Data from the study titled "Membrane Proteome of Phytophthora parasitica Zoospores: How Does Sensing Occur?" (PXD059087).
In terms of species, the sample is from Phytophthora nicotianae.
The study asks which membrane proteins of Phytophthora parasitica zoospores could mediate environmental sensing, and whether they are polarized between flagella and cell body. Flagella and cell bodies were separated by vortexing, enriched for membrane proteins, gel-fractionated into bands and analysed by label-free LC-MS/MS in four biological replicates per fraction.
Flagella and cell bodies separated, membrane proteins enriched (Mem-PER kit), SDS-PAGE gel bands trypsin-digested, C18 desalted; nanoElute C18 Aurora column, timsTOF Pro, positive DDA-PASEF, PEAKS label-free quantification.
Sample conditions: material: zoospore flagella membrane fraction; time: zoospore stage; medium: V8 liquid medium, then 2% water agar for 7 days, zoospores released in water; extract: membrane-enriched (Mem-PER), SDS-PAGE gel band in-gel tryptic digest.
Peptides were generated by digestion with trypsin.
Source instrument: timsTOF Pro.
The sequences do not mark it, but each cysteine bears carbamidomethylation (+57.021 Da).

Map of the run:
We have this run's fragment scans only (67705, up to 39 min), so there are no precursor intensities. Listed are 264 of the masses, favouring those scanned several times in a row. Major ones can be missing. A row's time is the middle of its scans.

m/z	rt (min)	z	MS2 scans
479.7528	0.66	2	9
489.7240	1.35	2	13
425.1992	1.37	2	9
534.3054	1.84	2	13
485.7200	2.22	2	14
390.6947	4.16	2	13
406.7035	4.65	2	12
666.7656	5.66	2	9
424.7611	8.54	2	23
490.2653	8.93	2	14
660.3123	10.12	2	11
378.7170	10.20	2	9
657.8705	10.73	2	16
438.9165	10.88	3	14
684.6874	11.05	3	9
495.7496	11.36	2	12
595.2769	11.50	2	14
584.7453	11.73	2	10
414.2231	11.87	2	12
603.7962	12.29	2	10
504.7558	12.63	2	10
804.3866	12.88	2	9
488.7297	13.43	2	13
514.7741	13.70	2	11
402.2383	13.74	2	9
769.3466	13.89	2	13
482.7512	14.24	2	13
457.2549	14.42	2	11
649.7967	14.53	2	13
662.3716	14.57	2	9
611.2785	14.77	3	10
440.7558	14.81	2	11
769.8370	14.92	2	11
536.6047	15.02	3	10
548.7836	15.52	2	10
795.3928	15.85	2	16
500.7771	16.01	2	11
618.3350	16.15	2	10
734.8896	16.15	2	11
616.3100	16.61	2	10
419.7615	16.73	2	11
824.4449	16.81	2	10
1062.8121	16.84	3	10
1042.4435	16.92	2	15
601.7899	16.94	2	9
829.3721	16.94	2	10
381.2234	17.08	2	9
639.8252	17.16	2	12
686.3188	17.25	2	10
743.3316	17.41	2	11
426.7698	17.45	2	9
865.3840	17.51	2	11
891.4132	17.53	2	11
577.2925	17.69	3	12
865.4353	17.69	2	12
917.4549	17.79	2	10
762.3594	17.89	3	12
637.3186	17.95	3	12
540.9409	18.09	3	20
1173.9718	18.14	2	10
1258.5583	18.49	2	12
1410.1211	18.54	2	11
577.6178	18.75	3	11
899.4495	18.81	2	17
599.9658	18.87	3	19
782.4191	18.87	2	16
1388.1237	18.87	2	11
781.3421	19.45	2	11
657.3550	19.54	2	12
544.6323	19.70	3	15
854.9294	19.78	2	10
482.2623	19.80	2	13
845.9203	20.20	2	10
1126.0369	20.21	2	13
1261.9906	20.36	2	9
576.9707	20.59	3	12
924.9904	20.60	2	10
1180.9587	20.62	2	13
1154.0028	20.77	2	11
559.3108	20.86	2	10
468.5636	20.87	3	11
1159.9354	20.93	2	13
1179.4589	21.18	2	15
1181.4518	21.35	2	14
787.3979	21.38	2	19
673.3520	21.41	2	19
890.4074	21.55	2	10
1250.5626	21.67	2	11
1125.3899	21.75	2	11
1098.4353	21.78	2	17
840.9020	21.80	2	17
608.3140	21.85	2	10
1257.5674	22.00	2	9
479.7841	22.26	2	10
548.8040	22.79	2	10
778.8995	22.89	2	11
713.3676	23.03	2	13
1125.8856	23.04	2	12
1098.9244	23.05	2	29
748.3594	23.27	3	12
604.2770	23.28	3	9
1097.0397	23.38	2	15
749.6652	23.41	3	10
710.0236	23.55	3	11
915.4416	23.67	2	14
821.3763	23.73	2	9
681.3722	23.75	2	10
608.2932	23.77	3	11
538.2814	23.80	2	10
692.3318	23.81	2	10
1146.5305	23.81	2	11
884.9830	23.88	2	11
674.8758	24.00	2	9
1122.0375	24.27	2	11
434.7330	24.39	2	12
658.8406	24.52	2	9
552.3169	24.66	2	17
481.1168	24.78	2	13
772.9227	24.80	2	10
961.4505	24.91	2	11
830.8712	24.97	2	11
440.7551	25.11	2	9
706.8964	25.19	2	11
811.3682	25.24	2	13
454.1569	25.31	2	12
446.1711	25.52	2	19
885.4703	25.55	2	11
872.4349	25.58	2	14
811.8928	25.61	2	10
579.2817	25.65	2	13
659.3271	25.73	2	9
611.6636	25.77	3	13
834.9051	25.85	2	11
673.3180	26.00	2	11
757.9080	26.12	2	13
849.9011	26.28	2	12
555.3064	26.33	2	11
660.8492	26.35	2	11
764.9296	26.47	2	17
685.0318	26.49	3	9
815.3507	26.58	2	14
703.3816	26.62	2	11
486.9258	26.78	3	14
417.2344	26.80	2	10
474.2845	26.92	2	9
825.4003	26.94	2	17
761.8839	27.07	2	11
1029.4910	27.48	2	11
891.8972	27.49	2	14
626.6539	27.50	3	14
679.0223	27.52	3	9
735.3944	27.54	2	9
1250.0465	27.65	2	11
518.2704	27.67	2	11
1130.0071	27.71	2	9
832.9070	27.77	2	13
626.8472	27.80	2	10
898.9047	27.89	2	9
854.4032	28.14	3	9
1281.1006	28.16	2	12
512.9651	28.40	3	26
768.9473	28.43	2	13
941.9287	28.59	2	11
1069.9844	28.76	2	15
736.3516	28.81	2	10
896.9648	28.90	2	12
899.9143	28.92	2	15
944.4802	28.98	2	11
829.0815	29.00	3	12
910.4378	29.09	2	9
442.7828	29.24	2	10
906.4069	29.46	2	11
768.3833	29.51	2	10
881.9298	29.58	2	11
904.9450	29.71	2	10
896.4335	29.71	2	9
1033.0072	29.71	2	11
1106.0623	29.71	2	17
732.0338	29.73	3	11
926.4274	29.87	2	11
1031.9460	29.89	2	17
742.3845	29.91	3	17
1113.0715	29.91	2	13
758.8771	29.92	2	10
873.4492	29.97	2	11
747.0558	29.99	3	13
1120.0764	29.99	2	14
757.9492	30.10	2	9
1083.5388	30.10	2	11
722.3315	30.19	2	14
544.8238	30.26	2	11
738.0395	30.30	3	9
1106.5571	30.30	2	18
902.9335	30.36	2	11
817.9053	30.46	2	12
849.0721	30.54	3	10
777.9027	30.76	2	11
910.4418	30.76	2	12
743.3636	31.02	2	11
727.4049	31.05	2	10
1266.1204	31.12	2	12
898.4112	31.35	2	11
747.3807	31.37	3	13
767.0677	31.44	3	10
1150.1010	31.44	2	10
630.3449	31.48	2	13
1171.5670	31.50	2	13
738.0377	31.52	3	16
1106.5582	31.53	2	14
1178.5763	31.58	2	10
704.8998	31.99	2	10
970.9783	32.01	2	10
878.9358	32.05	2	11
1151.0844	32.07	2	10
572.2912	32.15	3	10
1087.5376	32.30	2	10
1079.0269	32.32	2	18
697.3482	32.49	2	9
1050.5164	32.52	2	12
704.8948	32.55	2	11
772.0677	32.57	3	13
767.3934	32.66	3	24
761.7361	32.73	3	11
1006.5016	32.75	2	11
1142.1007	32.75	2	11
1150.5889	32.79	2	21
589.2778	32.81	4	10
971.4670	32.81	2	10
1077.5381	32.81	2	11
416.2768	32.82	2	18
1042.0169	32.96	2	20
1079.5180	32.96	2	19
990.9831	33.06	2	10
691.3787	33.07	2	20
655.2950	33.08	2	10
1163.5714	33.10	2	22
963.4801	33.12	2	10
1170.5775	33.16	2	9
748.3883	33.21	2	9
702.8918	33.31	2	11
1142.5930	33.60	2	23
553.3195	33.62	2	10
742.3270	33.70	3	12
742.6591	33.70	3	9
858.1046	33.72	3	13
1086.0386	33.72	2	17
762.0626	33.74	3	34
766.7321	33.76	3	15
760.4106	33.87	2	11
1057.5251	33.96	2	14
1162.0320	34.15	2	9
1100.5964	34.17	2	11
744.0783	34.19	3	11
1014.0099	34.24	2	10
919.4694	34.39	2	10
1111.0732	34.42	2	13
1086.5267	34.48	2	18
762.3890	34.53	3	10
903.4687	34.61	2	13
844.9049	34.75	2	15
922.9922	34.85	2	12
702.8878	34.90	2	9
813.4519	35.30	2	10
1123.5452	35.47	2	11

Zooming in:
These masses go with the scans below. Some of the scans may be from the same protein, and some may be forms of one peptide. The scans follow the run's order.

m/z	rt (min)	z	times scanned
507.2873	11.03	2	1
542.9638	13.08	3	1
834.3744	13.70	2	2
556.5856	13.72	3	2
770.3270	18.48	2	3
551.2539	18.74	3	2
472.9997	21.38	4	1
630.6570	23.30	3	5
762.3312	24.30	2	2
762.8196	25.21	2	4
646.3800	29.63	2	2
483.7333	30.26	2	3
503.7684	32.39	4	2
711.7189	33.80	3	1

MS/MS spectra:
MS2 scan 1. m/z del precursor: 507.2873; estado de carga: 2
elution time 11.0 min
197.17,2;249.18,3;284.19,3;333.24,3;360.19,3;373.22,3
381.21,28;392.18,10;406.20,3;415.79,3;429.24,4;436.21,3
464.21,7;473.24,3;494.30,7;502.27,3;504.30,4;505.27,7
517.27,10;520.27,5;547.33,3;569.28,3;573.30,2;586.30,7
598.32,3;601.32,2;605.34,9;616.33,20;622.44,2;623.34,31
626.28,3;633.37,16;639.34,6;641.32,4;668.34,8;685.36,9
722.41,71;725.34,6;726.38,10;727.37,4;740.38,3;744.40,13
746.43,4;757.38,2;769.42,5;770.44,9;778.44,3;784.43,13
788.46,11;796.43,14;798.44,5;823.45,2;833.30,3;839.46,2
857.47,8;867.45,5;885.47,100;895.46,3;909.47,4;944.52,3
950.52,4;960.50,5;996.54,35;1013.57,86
Best match: KYVELYAK (almost certain, 99%)
Peak labels:
197.17,2 "?";249.18,3 "?";284.19,3 "?";333.24,3 "?";360.19,3 "?";373.22,3 "b3-H2O"
381.21,28 "y3";392.18,10 "int YVE";406.20,3 "int ELY";415.79,3 "?";429.24,4 "?";436.21,3 "?"
464.21,7 "?";473.24,3 "?";494.30,7 "y4";502.27,3 "b4-H2O";504.30,4 "?";505.27,7 "int YVEL"
517.27,10 "?";520.27,5 "b4";547.33,3 "?";569.28,3 "?";573.30,2 "?";586.30,7 "?"
598.32,3 "?";601.32,2 "?";605.34,9 "y5-H2O";616.33,20 "b5-NH3";622.44,2 "?";623.34,31 "y5"
626.28,3 "?";633.37,16 "b5";639.34,6 "?";641.32,4 "?";668.34,8 "?";685.36,9 "?"
722.41,71 "y6";725.34,6 "?";726.38,10 "?";727.37,4 "?";740.38,3 "?";744.40,13 "?"
746.43,4 "?";757.38,2 "?";769.42,5 "?";770.44,9 "?";778.44,3 "?";784.43,13 "?"
788.46,11 "?";796.43,14 "b6";798.44,5 "?";823.45,2 "?";833.30,3 "?";839.46,2 "?"
857.47,8 "?";867.45,5 "b7";885.47,100 "y7";895.46,3 "?";909.47,4 "?";944.52,3 "?"
950.52,4 "?";960.50,5 "?";996.54,35 "?";1013.57,86 "parent"

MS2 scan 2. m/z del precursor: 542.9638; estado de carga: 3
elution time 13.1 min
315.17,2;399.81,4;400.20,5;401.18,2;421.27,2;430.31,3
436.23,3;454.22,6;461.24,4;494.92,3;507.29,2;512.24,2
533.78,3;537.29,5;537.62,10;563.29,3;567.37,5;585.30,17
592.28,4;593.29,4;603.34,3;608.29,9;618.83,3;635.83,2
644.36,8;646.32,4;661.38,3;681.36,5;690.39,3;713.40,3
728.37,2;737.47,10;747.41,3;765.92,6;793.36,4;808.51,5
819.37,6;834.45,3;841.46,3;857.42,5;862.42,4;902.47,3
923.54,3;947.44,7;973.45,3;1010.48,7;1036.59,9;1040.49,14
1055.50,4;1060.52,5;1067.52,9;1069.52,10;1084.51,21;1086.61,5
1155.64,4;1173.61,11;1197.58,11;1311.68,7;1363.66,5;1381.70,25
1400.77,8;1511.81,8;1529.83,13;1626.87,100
Best match: PEINHGGNAGLHLAVK (almost certain, 99%)
Peak labels:
315.17,2 "?";399.81,4 "?";400.20,5 "?";401.18,2 "b8-H2O^2";421.27,2 "?";430.31,3 "y4"
436.23,3 "b4-H2O";454.22,6 "b4";461.24,4 "?";494.92,3 "?";507.29,2 "?";512.24,2 "?"
533.78,3 "?";537.29,5 "parent-NH3^3";537.62,10 "parent-NH3^3 M+1";563.29,3 "?";567.37,5 "?";585.30,17 "?"
592.28,4 "?";593.29,4 "?";603.34,3 "?";608.29,9 "?";618.83,3 "?";635.83,2 "y13-NH3^2"
644.36,8 "y13^2";646.32,4 "?";661.38,3 "?";681.36,5 "?";690.39,3 "?";713.40,3 "?"
728.37,2 "?";737.47,10 "y7";747.41,3 "?";765.92,6 "?";793.36,4 "?";808.51,5 "y8"
819.37,6 "b8";834.45,3 "?";841.46,3 "?";857.42,5 "?";862.42,4 "?";902.47,3 "?"
923.54,3 "?";947.44,7 "b10";973.45,3 "?";1010.48,7 "?";1036.59,9 "y11";1040.49,14 "?"
1055.50,4 "?";1060.52,5 "b11";1067.52,9 "?";1069.52,10 "?";1084.51,21 "?";1086.61,5 "?"
1155.64,4 "?";1173.61,11 "?";1197.58,11 "b12";1311.68,7 "?";1363.66,5 "b14-H2O";1381.70,25 "b14"
1400.77,8 "y14";1511.81,8 "y15-H2O";1529.83,13 "y15";1626.87,100 "parent"

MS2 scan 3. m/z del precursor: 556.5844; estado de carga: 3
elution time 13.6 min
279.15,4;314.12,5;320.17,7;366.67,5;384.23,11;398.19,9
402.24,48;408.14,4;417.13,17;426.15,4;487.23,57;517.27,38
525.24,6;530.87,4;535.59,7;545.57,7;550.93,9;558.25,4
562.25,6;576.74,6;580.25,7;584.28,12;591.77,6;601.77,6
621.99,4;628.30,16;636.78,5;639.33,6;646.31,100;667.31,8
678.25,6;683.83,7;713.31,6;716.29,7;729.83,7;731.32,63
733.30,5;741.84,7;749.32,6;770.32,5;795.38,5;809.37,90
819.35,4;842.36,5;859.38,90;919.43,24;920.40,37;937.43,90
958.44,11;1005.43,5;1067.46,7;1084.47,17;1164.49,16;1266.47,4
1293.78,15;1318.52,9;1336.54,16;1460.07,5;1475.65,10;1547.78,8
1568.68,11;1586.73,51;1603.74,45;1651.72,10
Best match: KWDGPM[Oxidation]QYEDPTGK (almost certain, 99%)
Peak labels:
279.15,4 "?";314.12,5 "?";320.17,7 "?";366.67,5 "?";384.23,11 "y4-H2O";398.19,9 "?"
402.24,48 "y4";408.14,4 "int YED";417.13,17 "?";426.15,4 "?";487.23,57 "b4";517.27,38 "y5"
525.24,6 "?";530.87,4 "?";535.59,7 "?";545.57,7 "?";550.93,9 "?";558.25,4 "?"
562.25,6 "?";576.74,6 "?";580.25,7 "?";584.28,12 "b5";591.77,6 "?";601.77,6 "?"
621.99,4 "?";628.30,16 "y6-H2O";636.78,5 "?";639.33,6 "?";646.31,100 "y6";667.31,8 "?"
678.25,6 "?";683.83,7 "?";713.31,6 "b6-H2O";716.29,7 "?";729.83,7 "?";731.32,63 "b6"
733.30,5 "?";741.84,7 "?";749.32,6 "?";770.32,5 "y13^2";795.38,5 "b7-CH4SO";809.37,90 "y7"
819.35,4 "?";842.36,5 "b7-NH3";859.38,90 "b7";919.43,24 "y8-H2O";920.40,37 "y8-NH3";937.43,90 "y8"
958.44,11 "b8-CH4SO";1005.43,5 "b8-NH3";1067.46,7 "?";1084.47,17 "y9";1164.49,16 "y10-NH3";1266.47,4 "?"
1293.78,15 "?";1318.52,9 "?";1336.54,16 "y12-NH3";1460.07,5 "?";1475.65,10 "y13-CH4SO";1547.78,8 "?"
1568.68,11 "?";1586.73,51 "?";1603.74,45 "?";1651.72,10 "?"

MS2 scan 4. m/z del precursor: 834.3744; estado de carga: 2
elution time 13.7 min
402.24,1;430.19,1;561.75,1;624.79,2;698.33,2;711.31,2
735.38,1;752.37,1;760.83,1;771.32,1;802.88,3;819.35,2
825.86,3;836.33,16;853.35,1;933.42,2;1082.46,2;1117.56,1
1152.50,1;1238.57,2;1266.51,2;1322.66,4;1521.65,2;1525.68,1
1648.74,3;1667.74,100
Best match: KWDGPM[Oxidation]QYEDPTGK (about even, 60%)
Peak labels:
402.24,1 "y4";430.19,1 "b7^2";561.75,1 "?";624.79,2 "?";698.33,2 "?";711.31,2 "?"
735.38,1 "?";752.37,1 "?";760.83,1 "?";771.32,1 "?";802.88,3 "?";819.35,2 "?"
825.86,3 "parent-NH3^2";836.33,16 "?";853.35,1 "?";933.42,2 "?";1082.46,2 "?";1117.56,1 "?"
1152.50,1 "?";1238.57,2 "?";1266.51,2 "b10";1322.66,4 "?";1521.65,2 "b13";1525.68,1 "?"
1648.74,3 "?";1667.74,100 "parent"

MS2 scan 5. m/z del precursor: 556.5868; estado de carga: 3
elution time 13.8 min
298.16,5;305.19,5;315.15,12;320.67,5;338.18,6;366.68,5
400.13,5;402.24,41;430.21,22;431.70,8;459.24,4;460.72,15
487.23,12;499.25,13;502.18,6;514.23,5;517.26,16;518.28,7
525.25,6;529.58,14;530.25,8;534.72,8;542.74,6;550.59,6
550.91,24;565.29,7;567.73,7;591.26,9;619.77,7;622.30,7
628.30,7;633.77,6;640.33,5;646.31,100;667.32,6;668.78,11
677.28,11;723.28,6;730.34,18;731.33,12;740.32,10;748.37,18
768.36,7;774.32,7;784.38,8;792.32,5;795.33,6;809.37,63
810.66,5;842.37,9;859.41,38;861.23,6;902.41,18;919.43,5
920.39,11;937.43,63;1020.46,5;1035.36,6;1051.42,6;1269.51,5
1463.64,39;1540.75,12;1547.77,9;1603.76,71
Same precursor as scan 3 and at about the same time. The peaks in common include scan 3's b4, b6, y4, y5, y6, y7 and y8.
Best match: KWDGPM[Oxidation]QYEDPTGK (almost certain, 99%)
Peak labels:
298.16,5 "b2-NH3";305.19,5 "y3";315.15,12 "y6-NH3^2";320.67,5 "?";338.18,6 "?";366.68,5 "?"
400.13,5 "?";402.24,41 "y4";430.21,22 "b3";431.70,8 "?";459.24,4 "a4";460.72,15 "?"
487.23,12 "b4";499.25,13 "y5-H2O";502.18,6 "?";514.23,5 "?";517.26,16 "y5";518.28,7 "?"
525.25,6 "?";529.58,14 "?";530.25,8 "?";534.72,8 "?";542.74,6 "y9^2";550.59,6 "parent-H2O^3"
550.91,24 "parent-NH3^3";565.29,7 "?";567.73,7 "b9-NH3^2";591.26,9 "y10^2";619.77,7 "y11^2";622.30,7 "?"
628.30,7 "y6-H2O";633.77,6 "b10^2";640.33,5 "?";646.31,100 "y6";667.32,6 "b6-CH4SO";668.78,11 "y12-NH3^2"
677.28,11 "y12^2";723.28,6 "?";730.34,18 "?";731.33,12 "b6";740.32,10 "?";748.37,18 "?"
768.36,7 "?";774.32,7 "?";784.38,8 "?";792.32,5 "?";795.33,6 "?";809.37,63 "y7"
810.66,5 "?";842.37,9 "b7-NH3";859.41,38 "?";861.23,6 "?";902.41,18 "?";919.43,5 "y8-H2O"
920.39,11 "y8-NH3";937.43,63 "y8";1020.46,5 "?";1035.36,6 "?";1051.42,6 "?";1269.51,5 "?"
1463.64,39 "?";1540.75,12 "?";1547.77,9 "?";1603.76,71 "?"

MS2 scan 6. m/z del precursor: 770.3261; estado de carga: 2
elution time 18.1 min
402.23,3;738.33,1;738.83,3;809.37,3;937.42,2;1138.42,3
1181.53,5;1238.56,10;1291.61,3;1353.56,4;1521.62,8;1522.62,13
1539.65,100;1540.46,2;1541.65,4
Compared with scan 3, the neutral mass is about 128.09 Da lighter. Recurring here: that scan's y4, y7 and y8.
Best match: WDGPM[Oxidation]QYEDPTGK (almost certain, 99%)
Peak labels:
402.23,3 "y4";738.33,1 "parent-CH4SO^2";738.83,3 "?";809.37,3 "y7";937.42,2 "y8";1138.42,3 "b9"
1181.53,5 "y10";1238.56,10 "y11";1291.61,3 "?";1353.56,4 "y12";1521.62,8 "?";1522.62,13 "?"
1539.65,100 "parent";1540.46,2 "?";1541.65,4 "?"

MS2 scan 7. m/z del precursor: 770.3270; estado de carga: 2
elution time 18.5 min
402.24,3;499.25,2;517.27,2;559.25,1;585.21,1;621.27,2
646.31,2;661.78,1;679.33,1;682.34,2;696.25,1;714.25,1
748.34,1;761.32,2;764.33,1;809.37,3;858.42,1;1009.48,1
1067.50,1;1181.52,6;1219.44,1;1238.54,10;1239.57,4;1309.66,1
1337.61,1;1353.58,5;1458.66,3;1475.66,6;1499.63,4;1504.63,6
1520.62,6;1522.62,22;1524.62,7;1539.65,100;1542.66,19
Same precursor as scan 6 and at about the same time. The peaks in common include that scan's y4, y7, y10, y11 and y12.
Best match: WDGPM[Oxidation]QYEDPTGK (almost certain, 99%)
Peak labels:
402.24,3 "y4";499.25,2 "y5-H2O";517.27,2 "y5";559.25,1 "?";585.21,1 "b5-H2O";621.27,2 "?"
646.31,2 "y6";661.78,1 "?";679.33,1 "?";682.34,2 "?";696.25,1 "?";714.25,1 "b6-NH3"
748.34,1 "?";761.32,2 "parent-H2O^2";764.33,1 "?";809.37,3 "y7";858.42,1 "?";1009.48,1 "?"
1067.50,1 "?";1181.52,6 "y10";1219.44,1 "?";1238.54,10 "y11";1239.57,4 "?";1309.66,1 "?"
1337.61,1 "?";1353.58,5 "y12";1458.66,3 "?";1475.66,6 "?";1499.63,4 "?";1504.63,6 "?"
1520.62,6 "?";1522.62,22 "?";1524.62,7 "?";1539.65,100 "parent";1542.66,19 "?"

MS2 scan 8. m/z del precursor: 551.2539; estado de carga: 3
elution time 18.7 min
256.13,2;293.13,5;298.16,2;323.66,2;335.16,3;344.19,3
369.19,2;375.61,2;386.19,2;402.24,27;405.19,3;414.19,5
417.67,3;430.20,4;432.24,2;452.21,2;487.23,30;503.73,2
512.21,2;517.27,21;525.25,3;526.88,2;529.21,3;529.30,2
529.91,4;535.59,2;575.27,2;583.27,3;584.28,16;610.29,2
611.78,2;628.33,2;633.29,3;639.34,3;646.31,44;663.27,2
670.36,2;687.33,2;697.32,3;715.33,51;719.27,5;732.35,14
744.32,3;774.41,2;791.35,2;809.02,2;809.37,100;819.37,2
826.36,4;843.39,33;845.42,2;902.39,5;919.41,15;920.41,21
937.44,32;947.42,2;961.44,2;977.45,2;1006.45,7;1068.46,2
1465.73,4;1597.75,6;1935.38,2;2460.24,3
Relative to scan 3, this peptide measures about 15.99 Da lighter. Recurring here: scan 3's b4, b5, y4, y5, y6, y7 and y8. Shifted by that mass: scan 3's b6 to 715.33, b7 to 843.39, y9 to 1068.46.
Best match: KWDGPMQYEDPTGK (almost certain, 99%)
Peak labels:
256.13,2 "int PTG";293.13,5 "?";298.16,2 "?";323.66,2 "y6^2";335.16,3 "?";344.19,3 "?"
369.19,2 "?";375.61,2 "?";386.19,2 "?";402.24,27 "y4";405.19,3 "y7^2";414.19,5 "?"
417.67,3 "?";430.20,4 "b3";432.24,2 "?";452.21,2 "?";487.23,30 "b4";503.73,2 "b8^2"
512.21,2 "?";517.27,21 "y5";525.25,3 "?";526.88,2 "?";529.21,3 "?";529.30,2 "?"
529.91,4 "?";535.59,2 "?";575.27,2 "?";583.27,3 "y10^2";584.28,16 "b5";610.29,2 "?"
611.78,2 "y11^2";628.33,2 "?";633.29,3 "?";639.34,3 "?";646.31,44 "y6";663.27,2 "?"
670.36,2 "?";687.33,2 "?";697.32,3 "b6-H2O";715.33,51 "b6";719.27,5 "?";732.35,14 "?"
744.32,3 "b13-H2O^2";774.41,2 "?";791.35,2 "?";809.02,2 "?";809.37,100 "y7";819.37,2 "?"
826.36,4 "b7-NH3";843.39,33 "b7";845.42,2 "?";902.39,5 "?";919.41,15 "y8-H2O";920.41,21 "y8-NH3"
937.44,32 "y8";947.42,2 "?";961.44,2 "?";977.45,2 "?";1006.45,7 "b8";1068.46,2 "y9"
1465.73,4 "?";1597.75,6 "?";1935.38,2 "?";2460.24,3 "?"

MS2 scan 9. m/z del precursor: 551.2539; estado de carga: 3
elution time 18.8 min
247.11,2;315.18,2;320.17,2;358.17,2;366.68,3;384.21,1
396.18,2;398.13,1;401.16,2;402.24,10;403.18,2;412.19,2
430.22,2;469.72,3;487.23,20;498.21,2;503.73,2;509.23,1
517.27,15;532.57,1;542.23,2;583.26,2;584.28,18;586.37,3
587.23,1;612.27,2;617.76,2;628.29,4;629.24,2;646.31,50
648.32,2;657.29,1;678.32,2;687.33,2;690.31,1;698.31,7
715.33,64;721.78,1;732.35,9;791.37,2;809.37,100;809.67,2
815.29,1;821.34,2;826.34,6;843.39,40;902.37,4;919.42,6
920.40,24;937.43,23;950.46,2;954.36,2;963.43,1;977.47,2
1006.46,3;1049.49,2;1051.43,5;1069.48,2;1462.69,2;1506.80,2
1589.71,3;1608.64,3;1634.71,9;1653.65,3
The same precursor as scan 8 and at about the same time. Shared peaks include scan 8's b8, b8^2, y4, y5, y6, y7, y8 and y10^2.
Best match: KWDGPMQYEDPTGK (almost certain, 99%)
Peak labels:
247.11,2 "?";315.18,2 "b2";320.17,2 "?";358.17,2 "b6^2";366.68,3 "?";384.21,1 "?"
396.18,2 "y7-H2O^2";398.13,1 "?";401.16,2 "?";402.24,10 "y4";403.18,2 "?";412.19,2 "?"
430.22,2 "b3";469.72,3 "?";487.23,20 "b4";498.21,2 "?";503.73,2 "b8^2";509.23,1 "?"
517.27,15 "y5";532.57,1 "?";542.23,2 "?";583.26,2 "y10^2";584.28,18 "b5";586.37,3 "?"
587.23,1 "?";612.27,2 "?";617.76,2 "?";628.29,4 "y6-H2O";629.24,2 "?";646.31,50 "y6"
648.32,2 "?";657.29,1 "?";678.32,2 "?";687.33,2 "a6";690.31,1 "?";698.31,7 "b6-NH3"
715.33,64 "b6";721.78,1 "?";732.35,9 "?";791.37,2 "y7-H2O";809.37,100 "y7";809.67,2 "?"
815.29,1 "?";821.34,2 "?";826.34,6 "b7-NH3";843.39,40 "b7";902.37,4 "?";919.42,6 "y8-H2O"
920.40,24 "y8-NH3";937.43,23 "y8";950.46,2 "?";954.36,2 "?";963.43,1 "?";977.47,2 "?"
1006.46,3 "b8";1049.49,2 "?";1051.43,5 "y9-NH3";1069.48,2 "?";1462.69,2 "?";1506.80,2 "?"
1589.71,3 "?";1608.64,3 "?";1634.71,9 "?";1653.65,3 "?"

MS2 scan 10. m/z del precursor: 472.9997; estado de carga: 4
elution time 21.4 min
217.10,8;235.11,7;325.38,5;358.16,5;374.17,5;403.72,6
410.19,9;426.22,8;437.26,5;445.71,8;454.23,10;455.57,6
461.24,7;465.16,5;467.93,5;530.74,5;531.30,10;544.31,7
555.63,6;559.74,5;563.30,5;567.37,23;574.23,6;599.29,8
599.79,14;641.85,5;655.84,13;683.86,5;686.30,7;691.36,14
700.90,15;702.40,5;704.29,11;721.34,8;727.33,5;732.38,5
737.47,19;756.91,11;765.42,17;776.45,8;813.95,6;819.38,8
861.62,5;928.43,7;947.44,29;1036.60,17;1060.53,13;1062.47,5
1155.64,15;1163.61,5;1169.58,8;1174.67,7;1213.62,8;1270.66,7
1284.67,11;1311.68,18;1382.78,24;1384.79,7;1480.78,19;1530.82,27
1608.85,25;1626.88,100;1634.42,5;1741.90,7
Best match: FDPEINHGGNAGLHLAVK (highly likely, 90%)
Peak labels:
217.10,8 "?";235.11,7 "a2";325.38,5 "?";358.16,5 "?";374.17,5 "?";403.72,6 "?"
410.19,9 "?";426.22,8 "?";437.26,5 "?";445.71,8 "?";454.23,10 "int PEIN";455.57,6 "?"
461.24,7 "?";465.16,5 "?";467.93,5 "?";530.74,5 "?";531.30,10 "?";544.31,7 "?"
555.63,6 "?";559.74,5 "?";563.30,5 "?";567.37,23 "y5";574.23,6 "?";599.29,8 "?"
599.79,14 "?";641.85,5 "?";655.84,13 "?";683.86,5 "?";686.30,7 "?";691.36,14 "?"
700.90,15 "y14^2";702.40,5 "?";704.29,11 "?";721.34,8 "b14-H2O^2";727.33,5 "?";732.38,5 "?"
737.47,19 "y7";756.91,11 "y15-NH3^2";765.42,17 "y15^2";776.45,8 "?";813.95,6 "y16^2";819.38,8 "?"
861.62,5 "?";928.43,7 "?";947.44,29 "?";1036.60,17 "y11";1060.53,13 "?";1062.47,5 "?"
1155.64,15 "?";1163.61,5 "?";1169.58,8 "?";1174.67,7 "?";1213.62,8 "?";1270.66,7 "?"
1284.67,11 "?";1311.68,18 "?";1382.78,24 "?";1384.79,7 "?";1480.78,19 "?";1530.82,27 "?"
1608.85,25 "?";1626.88,100 "y16";1634.42,5 "?";1741.90,7 "y17"

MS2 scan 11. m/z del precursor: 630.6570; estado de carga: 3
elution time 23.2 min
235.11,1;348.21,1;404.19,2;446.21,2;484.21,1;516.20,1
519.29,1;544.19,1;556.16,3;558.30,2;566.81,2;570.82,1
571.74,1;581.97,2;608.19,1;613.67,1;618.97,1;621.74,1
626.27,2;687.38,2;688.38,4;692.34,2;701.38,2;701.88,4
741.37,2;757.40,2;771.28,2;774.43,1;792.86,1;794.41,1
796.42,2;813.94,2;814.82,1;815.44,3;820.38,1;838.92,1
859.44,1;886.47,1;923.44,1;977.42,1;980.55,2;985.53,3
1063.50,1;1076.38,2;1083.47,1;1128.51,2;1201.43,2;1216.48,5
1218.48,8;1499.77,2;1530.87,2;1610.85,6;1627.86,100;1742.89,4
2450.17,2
Best match: none found

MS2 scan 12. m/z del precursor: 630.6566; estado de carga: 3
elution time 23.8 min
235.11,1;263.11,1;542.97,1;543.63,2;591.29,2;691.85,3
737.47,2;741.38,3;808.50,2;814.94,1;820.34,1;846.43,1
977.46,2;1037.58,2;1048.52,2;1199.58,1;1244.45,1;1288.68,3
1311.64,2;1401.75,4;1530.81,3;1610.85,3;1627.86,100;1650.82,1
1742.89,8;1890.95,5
Relative to scan 10, the neutral mass is about 0.98 Da heavier. Shared peaks include that scan's y7. Shifted by that mass: that scan's y11 to 1037.58, y16 to 1627.86, y17 to 1742.89.
Best match: FDPEINHGGN[Deamidated]AGLHLAVK (more likely than not, 80%)
Peak labels:
235.11,1 "a2";263.11,1 "b2";542.97,1 "?";543.63,2 "?";591.29,2 "int PEINH";691.85,3 "?"
737.47,2 "y7";741.38,3 "?";808.50,2 "y8";814.94,1 "?";820.34,1 "?";846.43,1 "?"
977.46,2 "?";1037.58,2 "y11";1048.52,2 "?";1199.58,1 "?";1244.45,1 "?";1288.68,3 "y13"
1311.64,2 "?";1401.75,4 "y14";1530.81,3 "y15";1610.85,3 "?";1627.86,100 "y16";1650.82,1 "?"
1742.89,8 "y17";1890.95,5 "?"

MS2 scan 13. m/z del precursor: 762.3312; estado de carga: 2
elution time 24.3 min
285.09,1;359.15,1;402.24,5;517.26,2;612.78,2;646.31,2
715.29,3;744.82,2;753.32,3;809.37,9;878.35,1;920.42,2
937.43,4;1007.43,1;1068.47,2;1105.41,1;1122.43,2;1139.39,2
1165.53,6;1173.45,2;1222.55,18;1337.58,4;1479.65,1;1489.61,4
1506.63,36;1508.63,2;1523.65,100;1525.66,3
Relative to scan 6, the neutral mass is about 15.99 Da lighter. Shared peaks include that scan's y4, y7 and y8. Shifted by that mass: that scan's b9 to 1122.43, y10 to 1165.53, y11 to 1222.55, y12 to 1337.58.
Best match: WDGPMQYEDPTGK (almost certain, 99%)
Peak labels:
285.09,1 "?";359.15,1 "?";402.24,5 "y4";517.26,2 "y5";612.78,2 "?";646.31,2 "y6"
715.29,3 "b6";744.82,2 "?";753.32,3 "parent-H2O^2";809.37,9 "y7";878.35,1 "b7";920.42,2 "?"
937.43,4 "y8";1007.43,1 "?";1068.47,2 "y9";1105.41,1 "b9-NH3";1122.43,2 "b9";1139.39,2 "?"
1165.53,6 "y10";1173.45,2 "?";1222.55,18 "y11";1337.58,4 "y12";1479.65,1 "?";1489.61,4 "?"
1506.63,36 "?";1508.63,2 "?";1523.65,100 "parent";1525.66,3 "?"

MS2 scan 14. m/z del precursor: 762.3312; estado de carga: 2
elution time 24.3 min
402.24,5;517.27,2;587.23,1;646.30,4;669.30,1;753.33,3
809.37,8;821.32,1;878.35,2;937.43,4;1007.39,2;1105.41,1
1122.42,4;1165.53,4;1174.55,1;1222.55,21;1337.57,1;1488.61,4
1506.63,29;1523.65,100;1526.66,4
Same precursor as scan 13 and at about the same time. Recurring here: scan 13's y4, y5, y6, y7, y8, y10, y11 and y12.
Best match: WDGPMQYEDPTGK (almost certain, 99%)
Peak labels:
402.24,5 "y4";517.27,2 "y5";587.23,1 "b5";646.30,4 "y6";669.30,1 "y12^2";753.33,3 "parent-H2O^2"
809.37,8 "y7";821.32,1 "?";878.35,2 "b7";937.43,4 "y8";1007.39,2 "b8";1105.41,1 "b9-NH3"
1122.42,4 "b9";1165.53,4 "y10";1174.55,1 "?";1222.55,21 "y11";1337.57,1 "y12";1488.61,4 "?"
1506.63,29 "?";1523.65,100 "parent";1526.66,4 "?"

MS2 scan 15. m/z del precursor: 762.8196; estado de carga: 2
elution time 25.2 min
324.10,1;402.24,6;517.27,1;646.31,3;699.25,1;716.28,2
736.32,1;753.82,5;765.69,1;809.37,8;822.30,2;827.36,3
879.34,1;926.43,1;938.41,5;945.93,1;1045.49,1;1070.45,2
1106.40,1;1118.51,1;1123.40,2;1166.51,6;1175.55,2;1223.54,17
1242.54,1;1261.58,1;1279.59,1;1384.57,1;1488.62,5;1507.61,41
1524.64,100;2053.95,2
Relative to scan 13, the neutral mass is about 0.98 Da heavier. Recurring here: scan 13's y4, y5, y6 and y7. Moved by the same mass: that scan's b6 to 716.28, b7 to 879.34, b9 to 1123.40, y8 to 938.41, y10 to 1166.51.
Best match: WDGPMQ[Deamidated]YEDPTGK (almost certain, 99%)
Peak labels:
324.10,1 "?";402.24,6 "y4";517.27,1 "y5";646.31,3 "y6";699.25,1 "b6-NH3";716.28,2 "b6"
736.32,1 "?";753.82,5 "parent-H2O^2";765.69,1 "?";809.37,8 "y7";822.30,2 "?";827.36,3 "?"
879.34,1 "b7";926.43,1 "?";938.41,5 "y8";945.93,1 "?";1045.49,1 "?";1070.45,2 "?"
1106.40,1 "b9-NH3";1118.51,1 "?";1123.40,2 "b9";1166.51,6 "y10";1175.55,2 "?";1223.54,17 "y11"
1242.54,1 "?";1261.58,1 "?";1279.59,1 "?";1384.57,1 "?";1488.62,5 "?";1507.61,41 "?"
1524.64,100 "parent";2053.95,2 "?"

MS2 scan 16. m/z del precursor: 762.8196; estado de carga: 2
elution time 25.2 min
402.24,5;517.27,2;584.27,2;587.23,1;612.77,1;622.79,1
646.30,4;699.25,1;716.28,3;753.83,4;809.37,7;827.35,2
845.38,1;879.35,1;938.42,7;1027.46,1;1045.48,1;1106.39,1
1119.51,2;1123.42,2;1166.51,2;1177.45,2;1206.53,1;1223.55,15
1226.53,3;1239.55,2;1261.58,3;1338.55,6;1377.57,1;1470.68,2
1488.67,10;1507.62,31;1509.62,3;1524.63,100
The same precursor as scan 15 and at about the same time. Shared peaks include scan 15's b9, y4, y5, y6, y7, y8, y10 and y11.
Best match: WDGPMQ[Deamidated]YEDPTGK (almost certain, 99%)
Peak labels:
402.24,5 "y4";517.27,2 "y5";584.27,2 "?";587.23,1 "b5";612.77,1 "?";622.79,1 "?"
646.30,4 "y6";699.25,1 "b6-NH3";716.28,3 "b6";753.83,4 "parent-H2O^2";809.37,7 "y7";827.35,2 "?"
845.38,1 "?";879.35,1 "b7";938.42,7 "y8";1027.46,1 "?";1045.48,1 "?";1106.39,1 "b9-NH3"
1119.51,2 "?";1123.42,2 "b9";1166.51,2 "y10";1177.45,2 "?";1206.53,1 "?";1223.55,15 "y11"
1226.53,3 "?";1239.55,2 "?";1261.58,3 "?";1338.55,6 "y12";1377.57,1 "?";1470.68,2 "?"
1488.67,10 "?";1507.62,31 "?";1509.62,3 "?";1524.63,100 "parent"

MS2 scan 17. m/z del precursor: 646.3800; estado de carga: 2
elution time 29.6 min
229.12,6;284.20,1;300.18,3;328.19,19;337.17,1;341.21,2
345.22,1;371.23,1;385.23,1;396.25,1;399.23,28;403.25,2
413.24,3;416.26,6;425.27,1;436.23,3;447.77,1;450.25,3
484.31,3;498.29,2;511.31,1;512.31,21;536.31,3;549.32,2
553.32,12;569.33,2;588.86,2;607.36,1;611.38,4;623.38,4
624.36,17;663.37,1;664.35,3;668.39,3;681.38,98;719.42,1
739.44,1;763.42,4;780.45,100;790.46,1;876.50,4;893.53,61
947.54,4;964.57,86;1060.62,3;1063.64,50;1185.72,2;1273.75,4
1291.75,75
Best match: DIVALVGAHAIGR (almost certain, 99%)
Peak labels:
229.12,6 "b2";284.20,1 "?";300.18,3 "?";328.19,19 "b3";337.17,1 "int GAHA";341.21,2 "?"
345.22,1 "y3";371.23,1 "a4";385.23,1 "?";396.25,1 "?";399.23,28 "b4";403.25,2 "?"
413.24,3 "?";416.26,6 "y4";425.27,1 "?";436.23,3 "?";447.77,1 "?";450.25,3 "?"
484.31,3 "a5";498.29,2 "?";511.31,1 "?";512.31,21 "b5";536.31,3 "?";549.32,2 "?"
553.32,12 "y5";569.33,2 "?";588.86,2 "y12^2";607.36,1 "?";611.38,4 "b6";623.38,4 "?"
624.36,17 "y6";663.37,1 "?";664.35,3 "y7-NH3";668.39,3 "?";681.38,98 "y7";719.42,1 "?"
739.44,1 "b8";763.42,4 "y8-NH3";780.45,100 "y8";790.46,1 "?";876.50,4 "b9";893.53,61 "y9"
947.54,4 "b10";964.57,86 "y10";1060.62,3 "b11";1063.64,50 "y11";1185.72,2 "?";1273.75,4 "?"
1291.75,75 "parent"

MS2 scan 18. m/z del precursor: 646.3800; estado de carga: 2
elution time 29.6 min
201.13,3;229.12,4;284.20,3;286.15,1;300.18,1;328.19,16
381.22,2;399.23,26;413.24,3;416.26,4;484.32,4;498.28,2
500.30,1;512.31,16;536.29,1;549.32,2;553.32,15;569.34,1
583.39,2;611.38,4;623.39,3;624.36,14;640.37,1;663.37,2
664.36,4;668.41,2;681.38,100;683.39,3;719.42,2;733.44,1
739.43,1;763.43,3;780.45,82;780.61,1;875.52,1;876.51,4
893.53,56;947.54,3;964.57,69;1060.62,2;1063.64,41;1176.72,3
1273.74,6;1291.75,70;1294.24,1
The same precursor as scan 17 and at about the same time. Recurring here: scan 17's y4, y5, y6, y7, y8, y9, y10 and y11.
Best match: DIVALVGAHAIGR (almost certain, 99%)
Peak labels:
201.13,3 "?";229.12,4 "b2";284.20,3 "int IVA";286.15,1 "?";300.18,1 "?";328.19,16 "b3"
381.22,2 "b4-H2O";399.23,26 "b4";413.24,3 "?";416.26,4 "y4";484.32,4 "a5";498.28,2 "?"
500.30,1 "?";512.31,16 "b5";536.29,1 "y5-NH3";549.32,2 "?";553.32,15 "y5";569.34,1 "?"
583.39,2 "a6";611.38,4 "b6";623.39,3 "?";624.36,14 "y6";640.37,1 "?";663.37,2 "?"
664.36,4 "y7-NH3";668.41,2 "b7";681.38,100 "y7";683.39,3 "?";719.42,2 "?";733.44,1 "?"
739.43,1 "b8";763.43,3 "y8-NH3";780.45,82 "y8";780.61,1 "?";875.52,1 "?";876.51,4 "b9"
893.53,56 "y9";947.54,3 "b10";964.57,69 "y10";1060.62,2 "b11";1063.64,41 "y11";1176.72,3 "y12"
1273.74,6 "?";1291.75,70 "parent";1294.24,1 "?"

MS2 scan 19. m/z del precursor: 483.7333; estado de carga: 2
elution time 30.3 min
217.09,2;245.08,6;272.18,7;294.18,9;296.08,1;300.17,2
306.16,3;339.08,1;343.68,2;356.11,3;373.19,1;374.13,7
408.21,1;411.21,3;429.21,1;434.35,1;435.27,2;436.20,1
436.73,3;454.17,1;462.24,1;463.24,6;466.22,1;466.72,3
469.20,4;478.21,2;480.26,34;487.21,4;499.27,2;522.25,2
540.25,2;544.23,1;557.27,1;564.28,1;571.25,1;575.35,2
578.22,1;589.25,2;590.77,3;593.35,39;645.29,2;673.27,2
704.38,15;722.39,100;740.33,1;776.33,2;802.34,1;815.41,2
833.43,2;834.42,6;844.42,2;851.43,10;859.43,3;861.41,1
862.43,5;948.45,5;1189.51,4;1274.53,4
Best match: DEELWFK (almost certain, 99%)
Peak labels:
217.09,2 "a2";245.08,6 "b2";272.18,7 "int LW-CO";294.18,9 "y2";296.08,1 "?";300.17,2 "int LW"
306.16,3 "?";339.08,1 "?";343.68,2 "?";356.11,3 "b3-H2O";373.19,1 "?";374.13,7 "b3"
408.21,1 "?";411.21,3 "int ELW-H2O";429.21,1 "int ELW";434.35,1 "?";435.27,2 "?";436.20,1 "?"
436.73,3 "?";454.17,1 "?";462.24,1 "?";463.24,6 "y3-NH3";466.22,1 "?";466.72,3 "?"
469.20,4 "b4-H2O";478.21,2 "?";480.26,34 "y3";487.21,4 "b4";499.27,2 "?";522.25,2 "?"
540.25,2 "?";544.23,1 "?";557.27,1 "?";564.28,1 "?";571.25,1 "?";575.35,2 "?"
578.22,1 "?";589.25,2 "?";590.77,3 "?";593.35,39 "y4";645.29,2 "?";673.27,2 "?"
704.38,15 "y5-H2O";722.39,100 "y5";740.33,1 "?";776.33,2 "?";802.34,1 "b6-H2O";815.41,2 "?"
833.43,2 "y6-H2O";834.42,6 "y6-NH3";844.42,2 "?";851.43,10 "y6";859.43,3 "?";861.41,1 "?"
862.43,5 "?";948.45,5 "?";1189.51,4 "?";1274.53,4 "?"

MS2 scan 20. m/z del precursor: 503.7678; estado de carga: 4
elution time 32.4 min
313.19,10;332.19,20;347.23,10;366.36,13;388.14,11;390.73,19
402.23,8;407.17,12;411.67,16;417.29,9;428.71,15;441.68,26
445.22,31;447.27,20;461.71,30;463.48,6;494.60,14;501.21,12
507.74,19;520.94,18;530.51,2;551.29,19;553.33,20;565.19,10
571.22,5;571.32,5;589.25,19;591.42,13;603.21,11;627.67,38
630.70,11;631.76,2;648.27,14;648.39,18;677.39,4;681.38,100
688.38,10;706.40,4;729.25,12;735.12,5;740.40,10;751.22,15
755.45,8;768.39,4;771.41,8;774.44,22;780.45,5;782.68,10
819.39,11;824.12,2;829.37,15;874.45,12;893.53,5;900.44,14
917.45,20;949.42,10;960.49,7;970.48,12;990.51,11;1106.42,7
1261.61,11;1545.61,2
Relative to scan 17, this peptide measures about 720.30 Da heavier. The peaks in common include scan 17's y5, y7, y8 and y9. Moved by the same mass: that scan's b2 to 949.42 (b8 here).
Best match: MGFNDRDIVALVGAHAIGR (highly likely, 90%)
Peak labels:
313.19,10 "?";332.19,20 "?";347.23,10 "?";366.36,13 "?";388.14,11 "?";390.73,19 "y8^2"
402.23,8 "?";407.17,12 "?";411.67,16 "?";417.29,9 "?";428.71,15 "?";441.68,26 "?"
445.22,31 "?";447.27,20 "y9^2";461.71,30 "?";463.48,6 "?";494.60,14 "?";501.21,12 "int NDRD"
507.74,19 "?";520.94,18 "?";530.51,2 "?";551.29,19 "?";553.33,20 "y5";565.19,10 "?"
571.22,5 "?";571.32,5 "?";589.25,19 "?";591.42,13 "?";603.21,11 "?";627.67,38 "y18^3"
630.70,11 "?";631.76,2 "?";648.27,14 "?";648.39,18 "?";677.39,4 "?";681.38,100 "y7"
688.38,10 "?";706.40,4 "?";729.25,12 "?";735.12,5 "?";740.40,10 "?";751.22,15 "?"
755.45,8 "?";768.39,4 "?";771.41,8 "?";774.44,22 "?";780.45,5 "y8";782.68,10 "?"
819.39,11 "?";824.12,2 "?";829.37,15 "?";874.45,12 "?";893.53,5 "y9";900.44,14 "?"
917.45,20 "?";949.42,10 "b8";960.49,7 "?";970.48,12 "?";990.51,11 "?";1106.42,7 "?"
1261.61,11 "?";1545.61,2 "?"

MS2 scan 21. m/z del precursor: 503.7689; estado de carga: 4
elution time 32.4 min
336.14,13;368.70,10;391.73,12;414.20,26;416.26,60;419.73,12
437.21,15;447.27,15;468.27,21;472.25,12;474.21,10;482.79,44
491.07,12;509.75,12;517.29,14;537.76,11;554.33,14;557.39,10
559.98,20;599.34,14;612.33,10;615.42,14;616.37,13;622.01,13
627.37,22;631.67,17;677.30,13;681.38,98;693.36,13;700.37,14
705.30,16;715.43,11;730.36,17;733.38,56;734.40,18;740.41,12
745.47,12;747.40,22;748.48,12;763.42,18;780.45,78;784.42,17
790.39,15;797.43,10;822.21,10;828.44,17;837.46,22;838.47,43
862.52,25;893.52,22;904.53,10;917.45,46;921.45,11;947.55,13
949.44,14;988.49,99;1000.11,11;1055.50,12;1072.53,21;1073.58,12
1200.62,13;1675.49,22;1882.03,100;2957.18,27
The same precursor as scan 20 and at about the same time. Recurring here: that scan's b8, y7, y8, y9 and y9^2.
Best match: MGFNDRDIVALVGAHAIGR (highly likely, 90%)
Peak labels:
336.14,13 "b3";368.70,10 "?";391.73,12 "?";414.20,26 "?";416.26,60 "y4";419.73,12 "?"
437.21,15 "?";447.27,15 "y9^2";468.27,21 "?";472.25,12 "?";474.21,10 "?";482.79,44 "y10^2"
491.07,12 "?";509.75,12 "?";517.29,14 "?";537.76,11 "?";554.33,14 "?";557.39,10 "?"
559.98,20 "?";599.34,14 "?";612.33,10 "?";615.42,14 "?";616.37,13 "?";622.01,13 "?"
627.37,22 "?";631.67,17 "?";677.30,13 "?";681.38,98 "y7";693.36,13 "?";700.37,14 "?"
705.30,16 "?";715.43,11 "y14-H2O^2";730.36,17 "?";733.38,56 "?";734.40,18 "?";740.41,12 "?"
745.47,12 "?";747.40,22 "?";748.48,12 "?";763.42,18 "y8-NH3";780.45,78 "y8";784.42,17 "?"
790.39,15 "b15-NH3^2";797.43,10 "?";822.21,10 "?";828.44,17 "?";837.46,22 "?";838.47,43 "?"
862.52,25 "?";893.52,22 "y9";904.53,10 "?";917.45,46 "?";921.45,11 "?";947.55,13 "y10-NH3"
949.44,14 "b8";988.49,99 "?";1000.11,11 "?";1055.50,12 "?";1072.53,21 "?";1073.58,12 "?"
1200.62,13 "?";1675.49,22 "?";1882.03,100 "?";2957.18,27 "?"

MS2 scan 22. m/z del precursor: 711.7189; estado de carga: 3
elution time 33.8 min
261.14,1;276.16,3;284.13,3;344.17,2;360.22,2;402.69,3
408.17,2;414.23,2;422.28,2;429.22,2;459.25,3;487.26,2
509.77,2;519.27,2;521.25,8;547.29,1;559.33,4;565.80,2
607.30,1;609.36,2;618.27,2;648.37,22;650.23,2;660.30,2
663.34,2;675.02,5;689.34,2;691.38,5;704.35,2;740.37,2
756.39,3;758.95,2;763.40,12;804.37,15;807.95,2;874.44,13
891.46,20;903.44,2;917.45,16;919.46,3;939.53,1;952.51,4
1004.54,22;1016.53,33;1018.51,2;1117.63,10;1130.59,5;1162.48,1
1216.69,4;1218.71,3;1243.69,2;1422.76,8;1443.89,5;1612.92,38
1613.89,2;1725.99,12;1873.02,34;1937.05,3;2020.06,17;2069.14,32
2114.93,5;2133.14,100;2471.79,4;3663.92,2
Best match: LM[Oxidation]M[Oxidation]LPADIVLIQDPEFKK (almost certain, 99%)
Peak labels:
261.14,1 "?";276.16,3 "y4^2";284.13,3 "int PAD";344.17,2 "?";360.22,2 "?";402.69,3 "?"
408.17,2 "b3";414.23,2 "?";422.28,2 "y3";429.22,2 "int M[Oxidation]LPA";459.25,3 "?";487.26,2 "?"
509.77,2 "?";519.27,2 "?";521.25,8 "b4";547.29,1 "?";559.33,4 "y9^2";565.80,2 "?"
607.30,1 "?";609.36,2 "int PADIVL";618.27,2 "?";648.37,22 "y5";650.23,2 "?";660.30,2 "?"
663.34,2 "?";675.02,5 "?";689.34,2 "b6";691.38,5 "?";704.35,2 "?";740.37,2 "b7-CH4SO"
756.39,3 "?";758.95,2 "?";763.40,12 "y6";804.37,15 "b7";807.95,2 "?";874.44,13 "y7-NH3"
891.46,20 "y7";903.44,2 "?";917.45,16 "b8";919.46,3 "?";939.53,1 "?";952.51,4 "?"
1004.54,22 "y8";1016.53,33 "b9";1018.51,2 "?";1117.63,10 "y9";1130.59,5 "?";1162.48,1 "?"
1216.69,4 "y10";1218.71,3 "?";1243.69,2 "?";1422.76,8 "?";1443.89,5 "?";1612.92,38 "y14"
1613.89,2 "?";1725.99,12 "y15";1873.02,34 "y16";1937.05,3 "?";2020.06,17 "y17";2069.14,32 "?"
2114.93,5 "?";2133.14,100 "parent";2471.79,4 "?";3663.92,2 "?"

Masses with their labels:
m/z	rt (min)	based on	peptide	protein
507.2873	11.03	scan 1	KYVELYAK	Cytochrome c peroxidase, mitochondrial (W2JJN3)
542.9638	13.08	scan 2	PEINHGGNAGLHLAVK	Cytochrome c peroxidase, mitochondrial (W2JJN3)
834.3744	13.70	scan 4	KWDGPM[Oxidation]QYEDPTGK (uncertain)	Cytochrome c peroxidase, mitochondrial (W2JJN3), if the peptide is right
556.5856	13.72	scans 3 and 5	KWDGPM[Oxidation]QYEDPTGK	Cytochrome c peroxidase, mitochondrial (W2JJN3)
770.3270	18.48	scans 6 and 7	WDGPM[Oxidation]QYEDPTGK	Cytochrome c peroxidase, mitochondrial (W2JJN3)
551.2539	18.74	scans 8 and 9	KWDGPMQYEDPTGK	Cytochrome c peroxidase, mitochondrial (W2JJN3)
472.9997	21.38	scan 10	FDPEINHGGNAGLHLAVK	Cytochrome c peroxidase, mitochondrial (W2JJN3)
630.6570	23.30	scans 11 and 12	FDPEINHGGN[Deamidated]AGLHLAVK (uncertain)	Cytochrome c peroxidase, mitochondrial (W2JJN3), if the peptide is right
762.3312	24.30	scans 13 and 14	WDGPMQYEDPTGK	Cytochrome c peroxidase, mitochondrial (W2JJN3)
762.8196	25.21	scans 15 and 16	WDGPMQ[Deamidated]YEDPTGK	Cytochrome c peroxidase, mitochondrial (W2JJN3)
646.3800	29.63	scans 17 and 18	DIVALVGAHAIGR	Cytochrome c peroxidase, mitochondrial (W2JJN3)
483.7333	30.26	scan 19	DEELWFK	Cytochrome c peroxidase, mitochondrial (W2JJN3)
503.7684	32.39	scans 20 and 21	MGFNDRDIVALVGAHAIGR	Cytochrome c peroxidase, mitochondrial (W2JJN3)
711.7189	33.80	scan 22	LM[Oxidation]M[Oxidation]LPADIVLIQDPEFKK	Cytochrome c peroxidase, mitochondrial (W2JJN3)

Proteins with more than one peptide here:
- Scans 1, 2, 3, 5, 6, 7, 8, 9, 10, 13, 14, 15, 16, 17, 18, 19, 20, 21 and 22: 9 peptides of Cytochrome c peroxidase, mitochondrial (L914_04107, W2JJN3). These scans cover residues 114-131, 210-228 and 264-309 of its 337 residues. Scans 4 and 12 may belong here too.